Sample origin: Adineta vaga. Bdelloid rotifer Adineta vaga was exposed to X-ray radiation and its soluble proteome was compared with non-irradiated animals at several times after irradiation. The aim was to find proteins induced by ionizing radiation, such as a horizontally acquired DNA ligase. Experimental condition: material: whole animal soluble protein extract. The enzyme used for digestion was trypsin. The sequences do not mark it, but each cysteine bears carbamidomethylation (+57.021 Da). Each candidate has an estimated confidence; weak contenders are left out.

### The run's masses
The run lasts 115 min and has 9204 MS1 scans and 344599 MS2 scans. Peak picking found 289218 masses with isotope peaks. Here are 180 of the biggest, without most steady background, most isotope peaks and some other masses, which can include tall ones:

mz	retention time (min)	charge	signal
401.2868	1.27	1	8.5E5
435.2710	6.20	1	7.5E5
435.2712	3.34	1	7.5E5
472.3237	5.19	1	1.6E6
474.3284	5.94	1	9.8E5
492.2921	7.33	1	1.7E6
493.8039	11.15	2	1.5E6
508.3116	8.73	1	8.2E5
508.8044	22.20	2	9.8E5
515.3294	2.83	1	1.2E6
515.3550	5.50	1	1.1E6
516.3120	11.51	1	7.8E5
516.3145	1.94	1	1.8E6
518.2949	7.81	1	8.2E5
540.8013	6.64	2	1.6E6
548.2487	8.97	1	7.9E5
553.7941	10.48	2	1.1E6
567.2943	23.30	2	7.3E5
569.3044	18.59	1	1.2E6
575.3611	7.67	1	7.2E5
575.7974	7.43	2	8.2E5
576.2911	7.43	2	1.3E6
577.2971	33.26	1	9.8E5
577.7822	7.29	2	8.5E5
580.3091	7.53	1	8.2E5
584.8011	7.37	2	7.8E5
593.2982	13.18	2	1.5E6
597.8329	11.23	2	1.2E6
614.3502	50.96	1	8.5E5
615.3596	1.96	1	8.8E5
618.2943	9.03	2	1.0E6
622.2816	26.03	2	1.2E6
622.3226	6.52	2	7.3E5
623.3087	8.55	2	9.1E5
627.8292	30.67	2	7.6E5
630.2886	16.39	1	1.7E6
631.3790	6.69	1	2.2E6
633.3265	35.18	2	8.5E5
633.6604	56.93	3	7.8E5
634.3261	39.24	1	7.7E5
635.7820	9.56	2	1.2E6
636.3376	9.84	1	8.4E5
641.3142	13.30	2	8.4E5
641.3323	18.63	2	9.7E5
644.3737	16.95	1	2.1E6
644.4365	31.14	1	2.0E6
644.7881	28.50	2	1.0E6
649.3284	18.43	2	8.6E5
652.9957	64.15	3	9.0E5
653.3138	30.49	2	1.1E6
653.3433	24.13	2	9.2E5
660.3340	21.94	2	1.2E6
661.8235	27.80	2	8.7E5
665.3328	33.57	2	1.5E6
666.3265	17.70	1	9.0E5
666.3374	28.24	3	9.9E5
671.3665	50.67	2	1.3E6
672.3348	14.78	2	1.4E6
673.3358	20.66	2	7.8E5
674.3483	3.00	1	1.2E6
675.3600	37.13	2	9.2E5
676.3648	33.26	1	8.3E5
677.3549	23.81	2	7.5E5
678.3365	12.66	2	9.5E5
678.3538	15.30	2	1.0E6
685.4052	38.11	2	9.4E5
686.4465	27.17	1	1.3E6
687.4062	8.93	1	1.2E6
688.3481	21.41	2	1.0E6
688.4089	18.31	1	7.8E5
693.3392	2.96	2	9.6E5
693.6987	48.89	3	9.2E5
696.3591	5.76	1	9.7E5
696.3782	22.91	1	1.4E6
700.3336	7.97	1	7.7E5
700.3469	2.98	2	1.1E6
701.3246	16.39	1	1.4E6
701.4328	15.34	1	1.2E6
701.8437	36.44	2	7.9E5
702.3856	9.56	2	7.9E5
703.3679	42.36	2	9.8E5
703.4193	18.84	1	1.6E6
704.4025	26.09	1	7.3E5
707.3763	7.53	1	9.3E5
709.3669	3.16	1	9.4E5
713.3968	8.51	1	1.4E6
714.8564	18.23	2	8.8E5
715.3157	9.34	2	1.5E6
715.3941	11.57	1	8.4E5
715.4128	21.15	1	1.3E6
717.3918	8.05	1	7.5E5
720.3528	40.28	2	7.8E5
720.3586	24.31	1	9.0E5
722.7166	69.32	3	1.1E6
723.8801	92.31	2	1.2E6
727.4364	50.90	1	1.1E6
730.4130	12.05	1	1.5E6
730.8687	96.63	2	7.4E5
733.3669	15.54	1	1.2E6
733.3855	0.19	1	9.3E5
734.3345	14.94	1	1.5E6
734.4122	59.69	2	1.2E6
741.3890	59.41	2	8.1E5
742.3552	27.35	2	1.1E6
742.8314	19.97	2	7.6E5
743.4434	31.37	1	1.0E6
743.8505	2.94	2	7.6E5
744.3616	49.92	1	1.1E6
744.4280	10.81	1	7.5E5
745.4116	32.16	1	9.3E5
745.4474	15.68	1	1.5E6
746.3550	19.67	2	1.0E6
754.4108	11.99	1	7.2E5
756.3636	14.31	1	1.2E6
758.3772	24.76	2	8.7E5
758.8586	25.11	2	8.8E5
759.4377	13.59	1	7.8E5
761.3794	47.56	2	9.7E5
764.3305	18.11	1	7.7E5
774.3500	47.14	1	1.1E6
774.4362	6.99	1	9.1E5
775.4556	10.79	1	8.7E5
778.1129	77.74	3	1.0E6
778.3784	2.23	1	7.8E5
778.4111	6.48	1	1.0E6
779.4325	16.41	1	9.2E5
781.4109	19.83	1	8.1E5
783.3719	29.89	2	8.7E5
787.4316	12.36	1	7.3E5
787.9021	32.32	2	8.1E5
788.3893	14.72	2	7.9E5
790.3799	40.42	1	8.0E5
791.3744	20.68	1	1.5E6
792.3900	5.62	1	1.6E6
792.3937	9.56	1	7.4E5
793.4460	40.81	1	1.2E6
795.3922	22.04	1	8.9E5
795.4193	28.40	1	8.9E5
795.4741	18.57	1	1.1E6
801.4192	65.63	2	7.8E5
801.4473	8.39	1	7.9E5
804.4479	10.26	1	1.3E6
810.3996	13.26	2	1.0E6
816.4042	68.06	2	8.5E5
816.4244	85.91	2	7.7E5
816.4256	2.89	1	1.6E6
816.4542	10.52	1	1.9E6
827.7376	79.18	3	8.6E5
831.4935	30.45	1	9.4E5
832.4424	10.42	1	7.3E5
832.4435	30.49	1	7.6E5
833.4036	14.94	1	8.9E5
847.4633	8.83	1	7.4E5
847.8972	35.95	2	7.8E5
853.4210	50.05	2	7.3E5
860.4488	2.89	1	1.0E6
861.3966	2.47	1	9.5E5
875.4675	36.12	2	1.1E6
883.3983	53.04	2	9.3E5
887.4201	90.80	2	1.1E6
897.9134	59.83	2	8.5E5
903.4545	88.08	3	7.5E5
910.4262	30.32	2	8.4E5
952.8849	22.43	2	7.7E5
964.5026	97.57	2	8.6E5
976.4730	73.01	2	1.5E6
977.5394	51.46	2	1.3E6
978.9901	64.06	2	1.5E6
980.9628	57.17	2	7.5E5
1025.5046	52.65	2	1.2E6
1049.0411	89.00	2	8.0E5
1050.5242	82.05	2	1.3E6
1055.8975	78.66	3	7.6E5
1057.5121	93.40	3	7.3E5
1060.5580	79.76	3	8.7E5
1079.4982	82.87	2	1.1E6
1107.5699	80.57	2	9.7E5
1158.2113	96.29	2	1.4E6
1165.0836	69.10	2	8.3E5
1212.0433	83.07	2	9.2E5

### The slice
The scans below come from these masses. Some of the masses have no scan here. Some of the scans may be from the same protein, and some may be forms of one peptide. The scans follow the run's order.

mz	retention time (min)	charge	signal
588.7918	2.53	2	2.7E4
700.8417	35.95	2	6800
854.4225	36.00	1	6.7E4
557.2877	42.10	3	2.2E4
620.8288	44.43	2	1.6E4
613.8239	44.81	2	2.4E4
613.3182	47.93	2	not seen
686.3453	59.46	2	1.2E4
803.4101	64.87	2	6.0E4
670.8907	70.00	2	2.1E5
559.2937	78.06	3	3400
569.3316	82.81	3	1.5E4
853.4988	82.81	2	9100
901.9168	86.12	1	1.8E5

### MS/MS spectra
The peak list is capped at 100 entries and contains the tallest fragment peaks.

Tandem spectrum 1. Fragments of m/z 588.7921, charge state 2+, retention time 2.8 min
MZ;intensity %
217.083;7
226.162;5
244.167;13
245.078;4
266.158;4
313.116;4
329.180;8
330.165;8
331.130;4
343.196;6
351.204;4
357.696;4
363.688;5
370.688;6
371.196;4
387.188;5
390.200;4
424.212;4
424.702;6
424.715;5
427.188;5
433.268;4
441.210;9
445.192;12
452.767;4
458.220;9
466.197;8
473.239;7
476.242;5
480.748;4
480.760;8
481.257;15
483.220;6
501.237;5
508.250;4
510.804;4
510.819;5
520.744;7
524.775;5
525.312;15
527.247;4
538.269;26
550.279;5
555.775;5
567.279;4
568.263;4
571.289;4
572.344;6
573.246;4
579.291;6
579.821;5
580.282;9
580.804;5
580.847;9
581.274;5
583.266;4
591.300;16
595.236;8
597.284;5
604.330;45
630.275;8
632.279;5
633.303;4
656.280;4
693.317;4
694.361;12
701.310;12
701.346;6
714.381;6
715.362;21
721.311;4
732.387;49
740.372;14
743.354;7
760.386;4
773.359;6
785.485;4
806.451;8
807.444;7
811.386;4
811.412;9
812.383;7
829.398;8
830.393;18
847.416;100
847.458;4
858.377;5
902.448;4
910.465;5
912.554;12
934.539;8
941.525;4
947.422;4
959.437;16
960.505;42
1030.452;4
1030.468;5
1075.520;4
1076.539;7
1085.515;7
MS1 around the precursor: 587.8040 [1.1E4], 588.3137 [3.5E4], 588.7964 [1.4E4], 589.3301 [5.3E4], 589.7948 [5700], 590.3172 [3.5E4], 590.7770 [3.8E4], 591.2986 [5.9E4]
Assignments: 217.08 b2; 329.18 y3-H2O; 330.17 b3; 357.70 y6-H2O(2+); 387.19 internal-KEE; 424.21 y7(2+); 427.19 b4-H2O; 445.19 b4; 458.22 y4-H2O; 476.24 y4; 480.75 y8(2+); 538.27 y9(2+); 573.25 b5; 580.28 prec-NH3(2+); 604.33 y5; 701.35 b6; 714.38 y6-H2O; 715.36 y6-NH3; 732.39 y6; 812.38 b7-H2O; 829.40 y7-H2O; 830.39 b7; 847.42 y7; 959.44 b8; 960.51 y8; 1030.47 b9; 1075.52 y9
Likeliest peptide: TDIDQKEEAK [confident]
From: J domain-containing protein (BJG266_LOCUS14064, A0A814CXM3, Adineta steineri)

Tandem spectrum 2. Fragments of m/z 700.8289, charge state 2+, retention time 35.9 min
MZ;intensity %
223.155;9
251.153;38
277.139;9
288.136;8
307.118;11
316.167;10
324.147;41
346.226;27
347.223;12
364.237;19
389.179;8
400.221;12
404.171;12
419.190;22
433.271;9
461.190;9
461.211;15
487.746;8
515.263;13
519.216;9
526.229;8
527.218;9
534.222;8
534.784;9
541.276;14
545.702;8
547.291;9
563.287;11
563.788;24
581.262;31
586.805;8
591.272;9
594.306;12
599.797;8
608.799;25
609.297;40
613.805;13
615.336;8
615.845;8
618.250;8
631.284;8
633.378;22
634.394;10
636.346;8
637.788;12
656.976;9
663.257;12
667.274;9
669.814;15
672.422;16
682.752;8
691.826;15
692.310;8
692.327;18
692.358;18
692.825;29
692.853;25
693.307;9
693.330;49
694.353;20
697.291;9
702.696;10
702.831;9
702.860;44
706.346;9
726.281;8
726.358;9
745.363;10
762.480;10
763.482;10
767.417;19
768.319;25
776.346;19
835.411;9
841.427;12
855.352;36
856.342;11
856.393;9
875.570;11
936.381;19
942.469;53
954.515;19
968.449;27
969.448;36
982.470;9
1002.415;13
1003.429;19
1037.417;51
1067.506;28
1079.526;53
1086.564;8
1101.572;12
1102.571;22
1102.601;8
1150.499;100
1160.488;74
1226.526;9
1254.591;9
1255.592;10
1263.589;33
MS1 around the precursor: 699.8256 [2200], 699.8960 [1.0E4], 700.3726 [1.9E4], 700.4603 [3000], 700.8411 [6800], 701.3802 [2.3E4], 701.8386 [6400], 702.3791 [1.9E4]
Assignments: 223.16 a2; 251.15 b2; 346.23 b3-H2O; 364.24 b3; 419.19 y3; 519.22 y8(2+); 534.22 y4; 663.26 y5; 691.83 prec-H2O(2+); 692.31 prec-NH3(2+); 692.33 prec-H2O(2+) isotope; 692.83 prec-H2O(2+) 2nd isotope; 776.35 y6; 936.38 y7; 982.47 b8; 1037.42 y8; 1150.50 y9; 1226.53 b10; 1263.59 y10
Likeliest peptide: HLLTCLEDEDR [confident]
From: J domain-containing protein (BJG266_LOCUS14064, A0A814CXM3, Adineta steineri)

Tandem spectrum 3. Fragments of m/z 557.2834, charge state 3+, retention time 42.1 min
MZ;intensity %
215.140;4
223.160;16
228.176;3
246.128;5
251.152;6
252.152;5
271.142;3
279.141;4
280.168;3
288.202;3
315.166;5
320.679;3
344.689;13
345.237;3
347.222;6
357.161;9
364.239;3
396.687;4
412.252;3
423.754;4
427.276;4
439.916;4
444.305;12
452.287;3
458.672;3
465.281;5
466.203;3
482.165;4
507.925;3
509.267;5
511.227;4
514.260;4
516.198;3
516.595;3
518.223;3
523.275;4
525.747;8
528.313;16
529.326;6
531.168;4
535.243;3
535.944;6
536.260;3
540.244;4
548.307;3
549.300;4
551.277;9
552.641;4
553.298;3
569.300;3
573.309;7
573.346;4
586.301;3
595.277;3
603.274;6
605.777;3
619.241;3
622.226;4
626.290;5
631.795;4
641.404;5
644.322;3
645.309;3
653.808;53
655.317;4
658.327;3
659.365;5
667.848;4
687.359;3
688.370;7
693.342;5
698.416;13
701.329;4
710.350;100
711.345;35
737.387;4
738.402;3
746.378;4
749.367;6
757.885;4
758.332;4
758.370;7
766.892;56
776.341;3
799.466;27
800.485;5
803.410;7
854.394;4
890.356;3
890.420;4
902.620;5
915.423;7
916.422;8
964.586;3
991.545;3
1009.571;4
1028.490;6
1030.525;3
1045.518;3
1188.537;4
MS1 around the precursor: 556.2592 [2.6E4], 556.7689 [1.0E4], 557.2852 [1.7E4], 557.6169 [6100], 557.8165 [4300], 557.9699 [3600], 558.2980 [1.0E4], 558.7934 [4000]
Compared with scan 2, this peptide measures about 269.19 Da heavier. Shared peaks include that scan's b2 and b3. Moved by the same mass, divided by the ion's charge: that scan's y3 to 688.37 (y5 here), y4 to 803.41 (y6 here), y6 to 1045.52 (y8 here), y8(2+) to 653.81 (y10(2+) here).
Assignments: 215.14 internal-LT; 251.15 b2; 280.17 y4(2+); 288.20 y2; 344.69 y5(2+); 364.24 b3; 427.28 y3-NH3; 444.31 y3; 465.28 b4; 514.26 y8-H2O(2+); 523.28 y8(2+); 551.28 prec-H2O(3+); 603.27 y9(2+); 653.81 y10(2+); 688.37 y5; 701.33 y11-H2O(2+); 710.35 y11(2+); 738.40 b6; 757.89 y12-H2O(2+); 758.37 y12-NH3(2+); 766.89 y12(2+); 803.41 y6; 915.42 y7-NH3; 916.42 y7-NH3 isotope; 1028.49 y8-NH3; 1045.52 y8; 1188.54 y9-NH3
Likeliest peptide: HLLTCLEDEDRLR [confident]
From: J domain-containing protein (BJG266_LOCUS14064, A0A814CXM3, Adineta steineri)

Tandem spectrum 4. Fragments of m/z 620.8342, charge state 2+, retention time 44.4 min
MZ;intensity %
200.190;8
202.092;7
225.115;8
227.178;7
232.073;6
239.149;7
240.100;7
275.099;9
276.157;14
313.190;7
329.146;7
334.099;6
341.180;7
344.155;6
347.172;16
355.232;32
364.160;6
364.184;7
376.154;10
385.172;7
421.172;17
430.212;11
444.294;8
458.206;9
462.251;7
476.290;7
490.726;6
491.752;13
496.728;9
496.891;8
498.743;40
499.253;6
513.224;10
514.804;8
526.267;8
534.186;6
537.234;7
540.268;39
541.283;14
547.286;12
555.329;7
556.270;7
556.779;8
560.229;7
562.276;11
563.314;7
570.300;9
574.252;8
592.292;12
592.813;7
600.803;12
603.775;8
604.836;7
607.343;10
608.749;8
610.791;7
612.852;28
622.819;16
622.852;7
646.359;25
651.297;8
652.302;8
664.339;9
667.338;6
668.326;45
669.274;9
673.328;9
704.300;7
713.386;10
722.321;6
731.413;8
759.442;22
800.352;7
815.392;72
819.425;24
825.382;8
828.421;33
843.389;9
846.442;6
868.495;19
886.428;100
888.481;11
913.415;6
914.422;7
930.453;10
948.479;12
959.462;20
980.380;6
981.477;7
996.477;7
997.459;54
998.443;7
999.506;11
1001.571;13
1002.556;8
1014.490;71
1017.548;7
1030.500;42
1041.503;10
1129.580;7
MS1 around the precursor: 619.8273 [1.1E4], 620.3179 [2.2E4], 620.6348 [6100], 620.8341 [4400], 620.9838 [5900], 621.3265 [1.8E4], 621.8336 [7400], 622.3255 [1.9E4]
Assignments: nothing assigned
Likeliest peptide: no confident match

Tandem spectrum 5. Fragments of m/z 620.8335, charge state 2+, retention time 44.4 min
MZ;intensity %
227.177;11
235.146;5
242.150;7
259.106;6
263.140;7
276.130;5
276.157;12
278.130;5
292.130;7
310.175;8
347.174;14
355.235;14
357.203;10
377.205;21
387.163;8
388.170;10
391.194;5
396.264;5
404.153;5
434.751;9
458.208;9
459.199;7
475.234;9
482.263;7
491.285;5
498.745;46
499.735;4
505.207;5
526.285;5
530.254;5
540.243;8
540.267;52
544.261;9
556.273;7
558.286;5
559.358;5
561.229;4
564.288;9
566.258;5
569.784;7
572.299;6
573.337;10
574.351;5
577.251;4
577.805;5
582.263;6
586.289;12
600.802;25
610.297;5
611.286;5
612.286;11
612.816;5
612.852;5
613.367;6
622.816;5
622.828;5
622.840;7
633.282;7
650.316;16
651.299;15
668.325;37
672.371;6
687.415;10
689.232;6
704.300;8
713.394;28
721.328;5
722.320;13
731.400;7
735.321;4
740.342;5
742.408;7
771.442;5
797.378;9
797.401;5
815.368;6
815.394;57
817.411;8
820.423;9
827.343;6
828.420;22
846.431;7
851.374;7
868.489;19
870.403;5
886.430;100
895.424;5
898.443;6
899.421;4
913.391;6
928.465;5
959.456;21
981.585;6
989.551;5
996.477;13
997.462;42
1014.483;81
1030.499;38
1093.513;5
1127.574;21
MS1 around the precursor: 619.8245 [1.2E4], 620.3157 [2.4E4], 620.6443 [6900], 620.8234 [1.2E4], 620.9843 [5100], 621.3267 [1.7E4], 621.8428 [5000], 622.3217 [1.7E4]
Assignments: nothing assigned
Likeliest peptide: no confident match

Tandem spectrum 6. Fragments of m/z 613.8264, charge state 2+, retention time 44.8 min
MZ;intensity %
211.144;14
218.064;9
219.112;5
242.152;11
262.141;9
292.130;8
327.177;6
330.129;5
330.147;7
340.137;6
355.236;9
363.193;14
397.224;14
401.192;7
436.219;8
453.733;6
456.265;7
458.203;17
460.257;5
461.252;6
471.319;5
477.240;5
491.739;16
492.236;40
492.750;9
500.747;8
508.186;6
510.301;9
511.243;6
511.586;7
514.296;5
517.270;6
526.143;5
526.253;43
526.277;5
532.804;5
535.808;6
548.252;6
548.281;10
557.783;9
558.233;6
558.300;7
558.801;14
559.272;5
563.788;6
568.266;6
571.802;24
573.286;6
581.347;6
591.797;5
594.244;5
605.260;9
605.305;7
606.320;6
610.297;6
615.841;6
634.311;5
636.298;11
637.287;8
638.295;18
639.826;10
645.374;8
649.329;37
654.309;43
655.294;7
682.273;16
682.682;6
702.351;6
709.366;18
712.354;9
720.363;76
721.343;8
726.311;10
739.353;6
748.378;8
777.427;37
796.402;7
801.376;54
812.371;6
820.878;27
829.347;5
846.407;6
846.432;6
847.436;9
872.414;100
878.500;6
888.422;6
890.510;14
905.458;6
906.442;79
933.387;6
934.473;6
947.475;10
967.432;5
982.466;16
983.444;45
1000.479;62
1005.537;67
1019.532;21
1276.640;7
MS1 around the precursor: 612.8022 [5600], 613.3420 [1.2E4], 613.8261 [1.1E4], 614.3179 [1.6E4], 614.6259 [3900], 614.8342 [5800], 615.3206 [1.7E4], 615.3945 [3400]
Assignments: 262.14 y2; 355.24 b3; 363.19 y3; 401.19 y6(2+); 460.26 internal-LQAF; 491.74 y8-H2O(2+); 492.24 y8-NH3(2+); 500.75 y8(2+); 526.25 y4; 548.28 y9-H2O(2+); 605.31 prec-NH3(2+); 636.30 y5-H2O; 637.29 y5-NH3; 654.31 y5; 801.38 y6; 847.44 b7-NH3; 872.41 y7; 982.47 y8-H2O; 983.44 y8-NH3; 1000.48 y8
Likeliest peptide: LLQAFQYTDK [confident]
From: Thioredoxin peroxidase (EDS130_LOCUS17118, A0A814K183, Adineta ricciae)

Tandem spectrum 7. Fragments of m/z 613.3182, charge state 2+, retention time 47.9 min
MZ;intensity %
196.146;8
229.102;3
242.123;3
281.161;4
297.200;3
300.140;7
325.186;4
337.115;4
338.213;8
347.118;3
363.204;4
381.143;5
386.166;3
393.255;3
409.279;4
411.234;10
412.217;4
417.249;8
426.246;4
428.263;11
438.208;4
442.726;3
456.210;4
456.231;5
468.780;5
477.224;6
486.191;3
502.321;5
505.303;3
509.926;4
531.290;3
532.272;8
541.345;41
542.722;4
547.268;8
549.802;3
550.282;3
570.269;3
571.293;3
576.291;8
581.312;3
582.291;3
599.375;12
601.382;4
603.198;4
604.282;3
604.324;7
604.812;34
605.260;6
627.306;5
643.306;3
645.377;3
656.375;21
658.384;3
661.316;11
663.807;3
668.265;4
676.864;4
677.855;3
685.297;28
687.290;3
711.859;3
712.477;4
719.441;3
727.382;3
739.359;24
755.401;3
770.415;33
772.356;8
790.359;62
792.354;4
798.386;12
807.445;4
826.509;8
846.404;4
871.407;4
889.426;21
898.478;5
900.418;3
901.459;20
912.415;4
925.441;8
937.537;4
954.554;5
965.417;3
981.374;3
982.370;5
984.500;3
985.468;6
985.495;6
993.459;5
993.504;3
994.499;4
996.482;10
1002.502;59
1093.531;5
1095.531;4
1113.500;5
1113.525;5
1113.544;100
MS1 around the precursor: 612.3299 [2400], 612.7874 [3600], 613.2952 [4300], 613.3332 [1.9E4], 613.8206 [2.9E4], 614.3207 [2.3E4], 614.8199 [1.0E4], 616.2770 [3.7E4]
Assignments: nothing assigned
Likeliest peptide: no peptide assigned

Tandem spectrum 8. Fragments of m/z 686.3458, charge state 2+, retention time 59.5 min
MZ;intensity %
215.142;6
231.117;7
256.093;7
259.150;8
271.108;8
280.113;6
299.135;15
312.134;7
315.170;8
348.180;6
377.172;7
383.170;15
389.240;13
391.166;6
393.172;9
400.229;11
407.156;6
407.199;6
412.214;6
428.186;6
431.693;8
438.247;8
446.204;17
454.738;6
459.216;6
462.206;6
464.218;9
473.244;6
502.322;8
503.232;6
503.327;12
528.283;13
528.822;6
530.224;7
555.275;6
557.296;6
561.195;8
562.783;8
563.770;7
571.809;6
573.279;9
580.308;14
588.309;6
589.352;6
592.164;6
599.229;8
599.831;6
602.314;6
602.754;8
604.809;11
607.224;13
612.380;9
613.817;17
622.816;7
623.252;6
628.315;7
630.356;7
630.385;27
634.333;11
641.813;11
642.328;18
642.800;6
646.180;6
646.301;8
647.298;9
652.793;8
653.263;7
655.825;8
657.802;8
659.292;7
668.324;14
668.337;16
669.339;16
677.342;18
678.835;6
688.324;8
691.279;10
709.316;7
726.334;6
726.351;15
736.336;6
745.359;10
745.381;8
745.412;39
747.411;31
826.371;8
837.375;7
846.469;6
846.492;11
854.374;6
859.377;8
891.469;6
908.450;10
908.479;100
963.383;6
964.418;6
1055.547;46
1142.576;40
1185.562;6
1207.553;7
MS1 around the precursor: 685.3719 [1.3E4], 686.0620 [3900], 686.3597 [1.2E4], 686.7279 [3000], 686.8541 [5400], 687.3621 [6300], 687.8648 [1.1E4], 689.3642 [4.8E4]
Assignments: 299.14 b4-H2O; 389.24 y3; 407.16 internal-YDQ; 446.20 b5-H2O; 454.74 y7(2+); 464.22 b5; 502.32 y4; 528.28 y8(2+); 562.78 y9-H2O(2+); 612.38 y5-H2O; 630.39 y5; 641.81 y11-H2O(2+); 677.34 prec-H2O(2+); 745.41 y6; 908.48 y7; 1055.55 y8; 1142.58 y9; 1207.55 b11-H2O
Likeliest peptide: AGTSFYDQLLEK [confident]
From: a variant or close relative of J domain-containing protein (BJG266_LOCUS14064, A0A814CXM3, Adineta steineri)

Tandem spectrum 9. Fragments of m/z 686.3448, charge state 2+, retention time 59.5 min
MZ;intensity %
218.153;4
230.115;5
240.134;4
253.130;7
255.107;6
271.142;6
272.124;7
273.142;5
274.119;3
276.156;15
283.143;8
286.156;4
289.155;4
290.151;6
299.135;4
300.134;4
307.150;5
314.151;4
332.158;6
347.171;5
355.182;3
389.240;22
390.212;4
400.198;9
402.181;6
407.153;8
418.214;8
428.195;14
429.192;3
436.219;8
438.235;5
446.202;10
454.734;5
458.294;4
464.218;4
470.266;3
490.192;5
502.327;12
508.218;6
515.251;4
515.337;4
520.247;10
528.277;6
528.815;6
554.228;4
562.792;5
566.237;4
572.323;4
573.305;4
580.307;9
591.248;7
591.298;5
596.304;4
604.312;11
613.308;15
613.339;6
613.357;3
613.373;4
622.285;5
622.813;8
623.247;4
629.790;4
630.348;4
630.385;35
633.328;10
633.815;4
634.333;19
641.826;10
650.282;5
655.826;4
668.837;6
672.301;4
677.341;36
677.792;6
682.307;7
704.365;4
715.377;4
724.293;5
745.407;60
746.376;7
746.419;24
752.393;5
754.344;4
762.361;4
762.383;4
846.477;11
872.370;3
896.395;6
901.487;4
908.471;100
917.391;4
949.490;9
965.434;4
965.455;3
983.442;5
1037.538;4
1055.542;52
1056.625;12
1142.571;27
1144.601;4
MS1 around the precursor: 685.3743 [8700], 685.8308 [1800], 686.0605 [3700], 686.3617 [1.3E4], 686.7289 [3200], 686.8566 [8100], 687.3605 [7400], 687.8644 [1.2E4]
The same precursor as scan 8 and at about the same time. Shared peaks include scan 8's y4, y5, y6, y7, y7(2+), y8, y8(2+) and y9.
Assignments: 230.12 b3; 276.16 y2; 299.14 b4-H2O; 389.24 y3; 436.22 a5; 446.20 b5-H2O; 454.73 y7(2+); 464.22 b5; 502.33 y4; 528.28 y8(2+); 554.23 internal-FYDQ; 562.79 y9-H2O(2+); 613.31 y10-H2O(2+); 613.36 y5-NH3; 630.39 y5; 641.83 y11-H2O(2+); 677.34 prec-H2O(2+); 724.29 b7-H2O; 745.41 y6; 908.47 y7; 965.43 b9-H2O; 983.44 b9; 1037.54 y8-H2O; 1055.54 y8; 1142.57 y9
Likeliest peptide: AGTSFYDQLLEK [confident]
From: a variant or close relative of J domain-containing protein (BJG266_LOCUS14064, A0A814CXM3, Adineta steineri)

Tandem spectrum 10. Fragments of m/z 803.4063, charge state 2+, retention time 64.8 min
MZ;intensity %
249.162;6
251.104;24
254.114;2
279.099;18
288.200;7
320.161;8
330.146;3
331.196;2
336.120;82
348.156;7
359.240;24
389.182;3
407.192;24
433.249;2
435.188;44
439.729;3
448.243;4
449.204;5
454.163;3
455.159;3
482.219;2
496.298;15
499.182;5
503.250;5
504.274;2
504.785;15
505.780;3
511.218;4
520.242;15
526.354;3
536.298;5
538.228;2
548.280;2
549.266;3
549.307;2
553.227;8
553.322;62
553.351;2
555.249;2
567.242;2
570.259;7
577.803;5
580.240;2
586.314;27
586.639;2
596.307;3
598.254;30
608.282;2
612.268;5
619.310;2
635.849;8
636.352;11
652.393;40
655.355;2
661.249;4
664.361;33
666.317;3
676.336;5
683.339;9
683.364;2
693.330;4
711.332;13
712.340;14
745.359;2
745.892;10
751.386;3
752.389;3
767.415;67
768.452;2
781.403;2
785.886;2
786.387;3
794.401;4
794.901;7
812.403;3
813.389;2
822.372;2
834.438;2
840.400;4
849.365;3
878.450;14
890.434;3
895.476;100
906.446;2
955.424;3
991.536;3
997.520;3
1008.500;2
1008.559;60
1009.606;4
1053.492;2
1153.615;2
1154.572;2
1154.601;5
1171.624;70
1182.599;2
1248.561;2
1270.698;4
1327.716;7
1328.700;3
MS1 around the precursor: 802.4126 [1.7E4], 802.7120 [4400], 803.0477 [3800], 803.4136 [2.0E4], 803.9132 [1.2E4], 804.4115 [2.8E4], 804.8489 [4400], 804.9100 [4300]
Assignments: 251.10 a2; 279.10 b2; 288.20 y2; 320.16 internal-YGV; 336.12 b3; 359.24 y3; 407.19 a4; 435.19 b4; 439.73 y8-NH3(2+); 448.24 y8(2+); 496.30 y4; 504.79 y9(2+); 520.24 internal-YLQD; 536.30 y5-NH3; 553.32 y5; 570.26 a5; 577.80 y10-NH3(2+); 580.24 b5-H2O; 586.31 y10(2+); 598.25 b5; 635.85 y11(2+); 636.35 y11(2+) isotope; 652.39 y6; 655.36 y12-H2O(2+); 664.36 y12(2+); 683.34 a6; 693.33 b6-H2O; 711.33 b6; 745.89 y13(2+); 767.42 y7; 794.40 prec-H2O(2+); 794.90 prec-NH3(2+); 822.37 b7-NH3; 878.45 y8-NH3; 895.48 y8; 991.54 y9-NH3; 1008.56 y9; 1053.49 b9; 1153.62 y10-H2O; 1154.60 y10-NH3; 1171.62 y10; 1270.70 y11; 1327.72 y12
Likeliest peptide: DYGVYLQDVGHALR [confident]
From: Thioredoxin peroxidase (EDS130_LOCUS17118, A0A814K183, Adineta ricciae)

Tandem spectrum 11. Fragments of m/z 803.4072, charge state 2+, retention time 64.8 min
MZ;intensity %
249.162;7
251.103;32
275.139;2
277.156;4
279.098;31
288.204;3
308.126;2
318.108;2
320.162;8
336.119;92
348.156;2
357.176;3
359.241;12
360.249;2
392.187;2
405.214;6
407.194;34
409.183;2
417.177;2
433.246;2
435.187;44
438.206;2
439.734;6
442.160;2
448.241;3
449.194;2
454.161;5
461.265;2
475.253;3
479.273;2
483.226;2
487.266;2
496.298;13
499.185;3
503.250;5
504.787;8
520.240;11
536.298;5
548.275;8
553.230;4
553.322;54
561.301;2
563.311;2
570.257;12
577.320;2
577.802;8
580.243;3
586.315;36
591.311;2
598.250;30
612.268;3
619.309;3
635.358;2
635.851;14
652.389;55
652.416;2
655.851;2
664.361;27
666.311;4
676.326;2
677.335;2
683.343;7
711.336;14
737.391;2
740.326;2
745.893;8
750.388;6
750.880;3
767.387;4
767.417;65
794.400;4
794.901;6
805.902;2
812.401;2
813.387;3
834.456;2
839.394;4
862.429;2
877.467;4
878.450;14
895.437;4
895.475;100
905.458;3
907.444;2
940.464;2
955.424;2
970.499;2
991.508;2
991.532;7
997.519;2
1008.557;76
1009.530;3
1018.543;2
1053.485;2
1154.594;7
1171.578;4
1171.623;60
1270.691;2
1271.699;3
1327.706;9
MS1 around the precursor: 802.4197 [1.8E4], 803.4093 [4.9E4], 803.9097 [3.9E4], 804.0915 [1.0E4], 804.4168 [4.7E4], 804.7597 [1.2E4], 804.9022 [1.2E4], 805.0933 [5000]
Same precursor as scan 10 and at about the same time. Shared peaks include that scan's y9(2+), y10, y10(2+), y11, y11(2+), y12, y12(2+) and y13(2+).
Assignments: 249.16 internal-YL-CO; 251.10 a2; 277.16 internal-YL; 279.10 b2; 288.20 y2; 308.13 a3; 318.11 b3-H2O; 320.16 internal-YGV; 336.12 b3; 357.18 internal-LQD; 359.24 y3; 405.21 internal-YLQ; 407.19 a4; 409.18 internal-DVGH; 417.18 b4-H2O; 433.25 internal-GVYL; 435.19 b4; 448.24 y8(2+); 479.27 y4-NH3; 483.23 internal-YGVY; 496.30 y4; 504.79 y9(2+); 520.24 internal-YLQD; 536.30 y5-NH3; 553.32 y5; 570.26 a5; 577.80 y10-NH3(2+); 580.24 b5-H2O; 586.32 y10(2+); 598.25 b5; 635.36 y6-NH3; 635.85 y11(2+); 652.39 y6; 655.85 y12-NH3(2+); 664.36 y12(2+); 683.34 a6; 711.34 b6; 745.89 y13(2+); 750.39 y7-NH3; 767.42 y7; 794.40 prec-H2O(2+); 794.90 prec-H2O(2+) isotope; 839.39 b7; 877.47 y8-H2O; 878.45 y8-NH3; 895.48 y8; 991.53 y9-NH3; 1008.56 y9; 1053.49 b9; 1154.59 y10-NH3; 1171.62 y10; 1270.69 y11; 1327.71 y12
Likeliest peptide: DYGVYLQDVGHALR [confident]
From: Thioredoxin peroxidase (EDS130_LOCUS17118, A0A814K183, Adineta ricciae)

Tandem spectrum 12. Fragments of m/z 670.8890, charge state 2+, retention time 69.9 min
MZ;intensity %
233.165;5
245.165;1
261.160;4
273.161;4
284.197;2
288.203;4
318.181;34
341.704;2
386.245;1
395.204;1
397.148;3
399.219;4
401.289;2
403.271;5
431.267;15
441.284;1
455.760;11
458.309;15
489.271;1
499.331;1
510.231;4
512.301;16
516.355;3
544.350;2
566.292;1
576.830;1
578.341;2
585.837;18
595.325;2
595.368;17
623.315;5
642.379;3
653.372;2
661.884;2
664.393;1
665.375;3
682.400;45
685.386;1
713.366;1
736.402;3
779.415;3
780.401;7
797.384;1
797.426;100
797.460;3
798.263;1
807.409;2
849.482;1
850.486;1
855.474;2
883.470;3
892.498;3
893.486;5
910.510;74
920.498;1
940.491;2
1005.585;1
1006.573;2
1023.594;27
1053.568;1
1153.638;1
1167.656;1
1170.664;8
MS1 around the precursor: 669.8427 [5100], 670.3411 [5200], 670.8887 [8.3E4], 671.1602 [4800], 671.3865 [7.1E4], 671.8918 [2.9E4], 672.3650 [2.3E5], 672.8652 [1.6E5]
Assignments: 233.17 internal-LF-CO; 261.16 internal-LF; 284.20 internal-GIL; 288.20 y2; 318.18 b3; 341.70 y6(2+); 395.20 internal-SHGI; 397.15 internal-DSHG; 399.22 y7(2+); 401.29 y3; 403.27 a4; 431.27 b4; 441.28 y4-NH3; 455.76 y8(2+); 458.31 y4; 489.27 internal-FIID; 512.30 y9(2+); 516.36 a5; 544.35 b5; 576.83 y10-H2O(2+); 578.34 y5-NH3; 585.84 y10(2+); 595.37 y5; 642.38 y11(2+); 661.88 prec-H2O(2+); 664.39 y6-H2O; 665.38 y6-NH3; 682.40 y6; 779.42 y7-H2O; 780.40 y7-NH3; 797.43 y7; 855.47 a8; 883.47 b8; 892.50 y8-H2O; 893.49 y8-NH3; 910.51 y8; 940.49 b9; 1005.59 y9-H2O; 1006.57 y9-NH3; 1023.59 y9; 1053.57 b10; 1153.64 y10-NH3; 1170.66 y10
Likeliest peptide: GLFIIDSHGILR [confident]
From: a variant or close relative of Thioredoxin peroxidase (EDS130_LOCUS17118, A0A814K183, Adineta ricciae)

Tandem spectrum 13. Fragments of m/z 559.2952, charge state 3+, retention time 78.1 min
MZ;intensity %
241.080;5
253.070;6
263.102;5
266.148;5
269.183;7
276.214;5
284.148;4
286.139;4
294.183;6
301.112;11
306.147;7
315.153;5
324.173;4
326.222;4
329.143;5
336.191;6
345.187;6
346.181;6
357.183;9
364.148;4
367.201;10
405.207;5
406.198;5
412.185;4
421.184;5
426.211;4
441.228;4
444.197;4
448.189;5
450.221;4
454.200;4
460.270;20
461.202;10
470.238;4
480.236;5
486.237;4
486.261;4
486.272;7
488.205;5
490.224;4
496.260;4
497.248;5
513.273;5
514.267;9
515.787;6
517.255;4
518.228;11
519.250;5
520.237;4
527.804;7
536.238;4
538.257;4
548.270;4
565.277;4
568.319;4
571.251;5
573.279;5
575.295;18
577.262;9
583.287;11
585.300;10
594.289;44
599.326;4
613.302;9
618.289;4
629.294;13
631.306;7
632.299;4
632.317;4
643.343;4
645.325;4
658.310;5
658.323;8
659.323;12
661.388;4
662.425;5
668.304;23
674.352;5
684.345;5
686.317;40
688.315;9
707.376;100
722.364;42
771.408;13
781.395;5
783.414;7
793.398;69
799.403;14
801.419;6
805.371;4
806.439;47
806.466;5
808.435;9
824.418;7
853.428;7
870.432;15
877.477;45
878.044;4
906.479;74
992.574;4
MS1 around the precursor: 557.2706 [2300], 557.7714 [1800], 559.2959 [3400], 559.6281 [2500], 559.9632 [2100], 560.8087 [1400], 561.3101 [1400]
Assignments: 266.15 b3; 294.18 y2; 301.11 internal-NGE; 345.19 y6-H2O(2+); 364.15 internal-SFE; 405.21 y3-H2O; 406.20 y3-NH3; 461.20 internal-PSFE; 480.24 y4; 515.79 y10-NH3(2+); 518.23 internal-PSFEG; 577.26 y5-NH3; 594.29 y5; 629.29 b6; 631.31 internal-PSFEGI; 658.32 a7; 668.30 b7-H2O; 686.32 b7; 707.38 y6; 771.41 a8; 781.40 b8-H2O; 799.40 b8; 806.44 y7; 870.43 b9; 877.48 y8
Likeliest peptide: PAPSFEGIAVINGEFK [confident]
From: Thioredoxin peroxidase (EDS130_LOCUS17118, A0A814K183, Adineta ricciae)

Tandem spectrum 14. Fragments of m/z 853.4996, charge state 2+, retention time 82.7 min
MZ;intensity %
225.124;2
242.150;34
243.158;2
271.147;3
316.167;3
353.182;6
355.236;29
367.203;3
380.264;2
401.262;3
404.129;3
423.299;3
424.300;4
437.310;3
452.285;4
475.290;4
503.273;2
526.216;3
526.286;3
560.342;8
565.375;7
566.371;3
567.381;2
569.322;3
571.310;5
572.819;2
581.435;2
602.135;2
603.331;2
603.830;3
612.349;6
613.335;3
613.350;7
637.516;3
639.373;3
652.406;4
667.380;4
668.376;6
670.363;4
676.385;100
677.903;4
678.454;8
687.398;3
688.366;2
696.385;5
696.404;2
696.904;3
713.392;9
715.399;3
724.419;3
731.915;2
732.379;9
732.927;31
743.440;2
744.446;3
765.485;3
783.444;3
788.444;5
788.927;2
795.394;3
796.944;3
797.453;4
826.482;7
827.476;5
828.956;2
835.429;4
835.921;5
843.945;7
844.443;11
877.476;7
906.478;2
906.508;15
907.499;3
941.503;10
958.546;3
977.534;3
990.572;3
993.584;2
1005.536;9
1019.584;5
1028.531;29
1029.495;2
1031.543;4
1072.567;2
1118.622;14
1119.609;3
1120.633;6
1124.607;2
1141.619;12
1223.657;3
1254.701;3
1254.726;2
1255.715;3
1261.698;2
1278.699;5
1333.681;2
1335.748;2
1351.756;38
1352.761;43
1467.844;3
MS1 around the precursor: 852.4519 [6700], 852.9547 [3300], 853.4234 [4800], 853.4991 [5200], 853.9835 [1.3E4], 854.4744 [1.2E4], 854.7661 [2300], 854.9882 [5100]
Assignments: 225.12 b2-NH3; 242.15 b2; 355.24 b3; 437.31 internal-IPLL; 452.29 b4; 475.29 y4; 526.29 internal-PLLSD; 565.38 b5; 571.31 y10(2+); 612.35 y5; 639.37 internal-PLLSDL; 667.38 y12-H2O(2+); 676.39 y12(2+); 678.45 b6; 713.39 y6; 724.42 y13-NH3(2+); 732.93 y13(2+); 765.49 b7; 788.44 y14-NH3(2+); 796.94 y14(2+); 797.45 y14(2+) isotope; 826.48 y7; 941.50 y8; 993.58 b9; 1028.53 y9; 1124.61 y10-NH3; 1141.62 y10; 1254.70 y11; 1255.72 y11 isotope; 1351.76 y12; 1352.76 y12 isotope
Likeliest peptide: IQIPLLSDLTHQISK [confident]
From: Thioredoxin peroxidase (EDS130_LOCUS17118, A0A814K183, Adineta ricciae)

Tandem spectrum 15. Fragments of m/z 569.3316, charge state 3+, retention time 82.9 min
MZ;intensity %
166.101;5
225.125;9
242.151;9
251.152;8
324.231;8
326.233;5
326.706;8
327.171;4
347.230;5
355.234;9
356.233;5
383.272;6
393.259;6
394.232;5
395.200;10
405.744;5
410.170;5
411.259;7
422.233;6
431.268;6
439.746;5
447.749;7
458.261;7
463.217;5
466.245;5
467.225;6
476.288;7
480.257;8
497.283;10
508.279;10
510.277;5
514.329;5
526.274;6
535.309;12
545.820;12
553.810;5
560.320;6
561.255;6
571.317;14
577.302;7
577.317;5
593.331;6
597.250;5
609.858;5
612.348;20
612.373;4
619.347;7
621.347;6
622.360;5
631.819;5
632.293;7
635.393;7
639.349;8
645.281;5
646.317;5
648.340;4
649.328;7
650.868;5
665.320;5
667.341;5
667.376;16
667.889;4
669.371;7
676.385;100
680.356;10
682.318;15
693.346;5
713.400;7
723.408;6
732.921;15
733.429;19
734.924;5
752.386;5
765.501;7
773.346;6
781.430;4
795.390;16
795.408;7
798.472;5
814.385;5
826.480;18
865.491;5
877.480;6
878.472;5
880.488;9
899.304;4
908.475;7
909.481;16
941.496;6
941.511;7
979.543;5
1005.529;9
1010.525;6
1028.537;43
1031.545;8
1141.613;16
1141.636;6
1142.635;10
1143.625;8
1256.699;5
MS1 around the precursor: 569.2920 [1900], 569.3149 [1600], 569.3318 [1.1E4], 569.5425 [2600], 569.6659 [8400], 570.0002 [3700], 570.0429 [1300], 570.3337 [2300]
Same neutral mass as scan 14, at another charge and at about the same time. Shared peaks include that scan's y6, y7, y8, y9, y10, y10(2+), y12(2+) and y13(2+).
Assignments: 225.13 b2-NH3; 242.15 b2; 324.23 internal-IPL; 347.23 y3; 355.23 b3; 411.26 internal-PLLS; 458.26 y4-NH3; 466.25 internal-HQIS; 467.23 internal-DLTH; 480.26 internal-LTHQ; 571.32 y10(2+); 612.35 y5; 619.35 y11-NH3(2+); 667.38 y12-H2O(2+); 676.39 y12(2+); 713.40 y6; 732.92 y13(2+); 733.43 y13(2+) isotope; 826.48 y7; 941.51 y8; 1010.53 y9-H2O; 1028.54 y9; 1141.61 y10
Likeliest peptide: IQIPLLSDLTHQISK [confident]
From: Thioredoxin peroxidase (EDS130_LOCUS17118, A0A814K183, Adineta ricciae)

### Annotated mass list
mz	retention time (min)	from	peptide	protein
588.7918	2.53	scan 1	TDIDQKEEAK	J domain-containing protein (A0A814CXM3)
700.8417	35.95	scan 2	HLLTCLEDEDR	J domain-containing protein (A0A814CXM3)
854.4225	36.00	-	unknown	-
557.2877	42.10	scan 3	HLLTCLEDEDRLR	J domain-containing protein (A0A814CXM3)
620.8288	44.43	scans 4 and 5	unknown	-
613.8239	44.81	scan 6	LLQAFQYTDK	Thioredoxin peroxidase (A0A814K183)
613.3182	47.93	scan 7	unknown	-
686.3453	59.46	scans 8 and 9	AGTSFYDQLLEK	a variant or close relative of J domain-containing protein (A0A814CXM3)
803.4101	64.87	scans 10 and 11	DYGVYLQDVGHALR	Thioredoxin peroxidase (A0A814K183)
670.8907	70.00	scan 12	GLFIIDSHGILR	a variant or close relative of Thioredoxin peroxidase (A0A814K183)
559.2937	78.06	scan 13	PAPSFEGIAVINGEFK	Thioredoxin peroxidase (A0A814K183)
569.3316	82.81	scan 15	IQIPLLSDLTHQISK	Thioredoxin peroxidase (A0A814K183)
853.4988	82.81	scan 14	IQIPLLSDLTHQISK	Thioredoxin peroxidase (A0A814K183)
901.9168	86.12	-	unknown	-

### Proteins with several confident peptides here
- Scans 1, 2, 3, 8 and 9: 4 peptides of J domain-containing protein (BJG266_LOCUS14064, A0A814CXM3, Adineta steineri) or of its close relatives.
- Scans 6, 10, 11, 12, 13, 14 and 15: 5 peptides of Thioredoxin peroxidase (EDS130_LOCUS17118, A0A814K183, Adineta ricciae) or of its close relatives.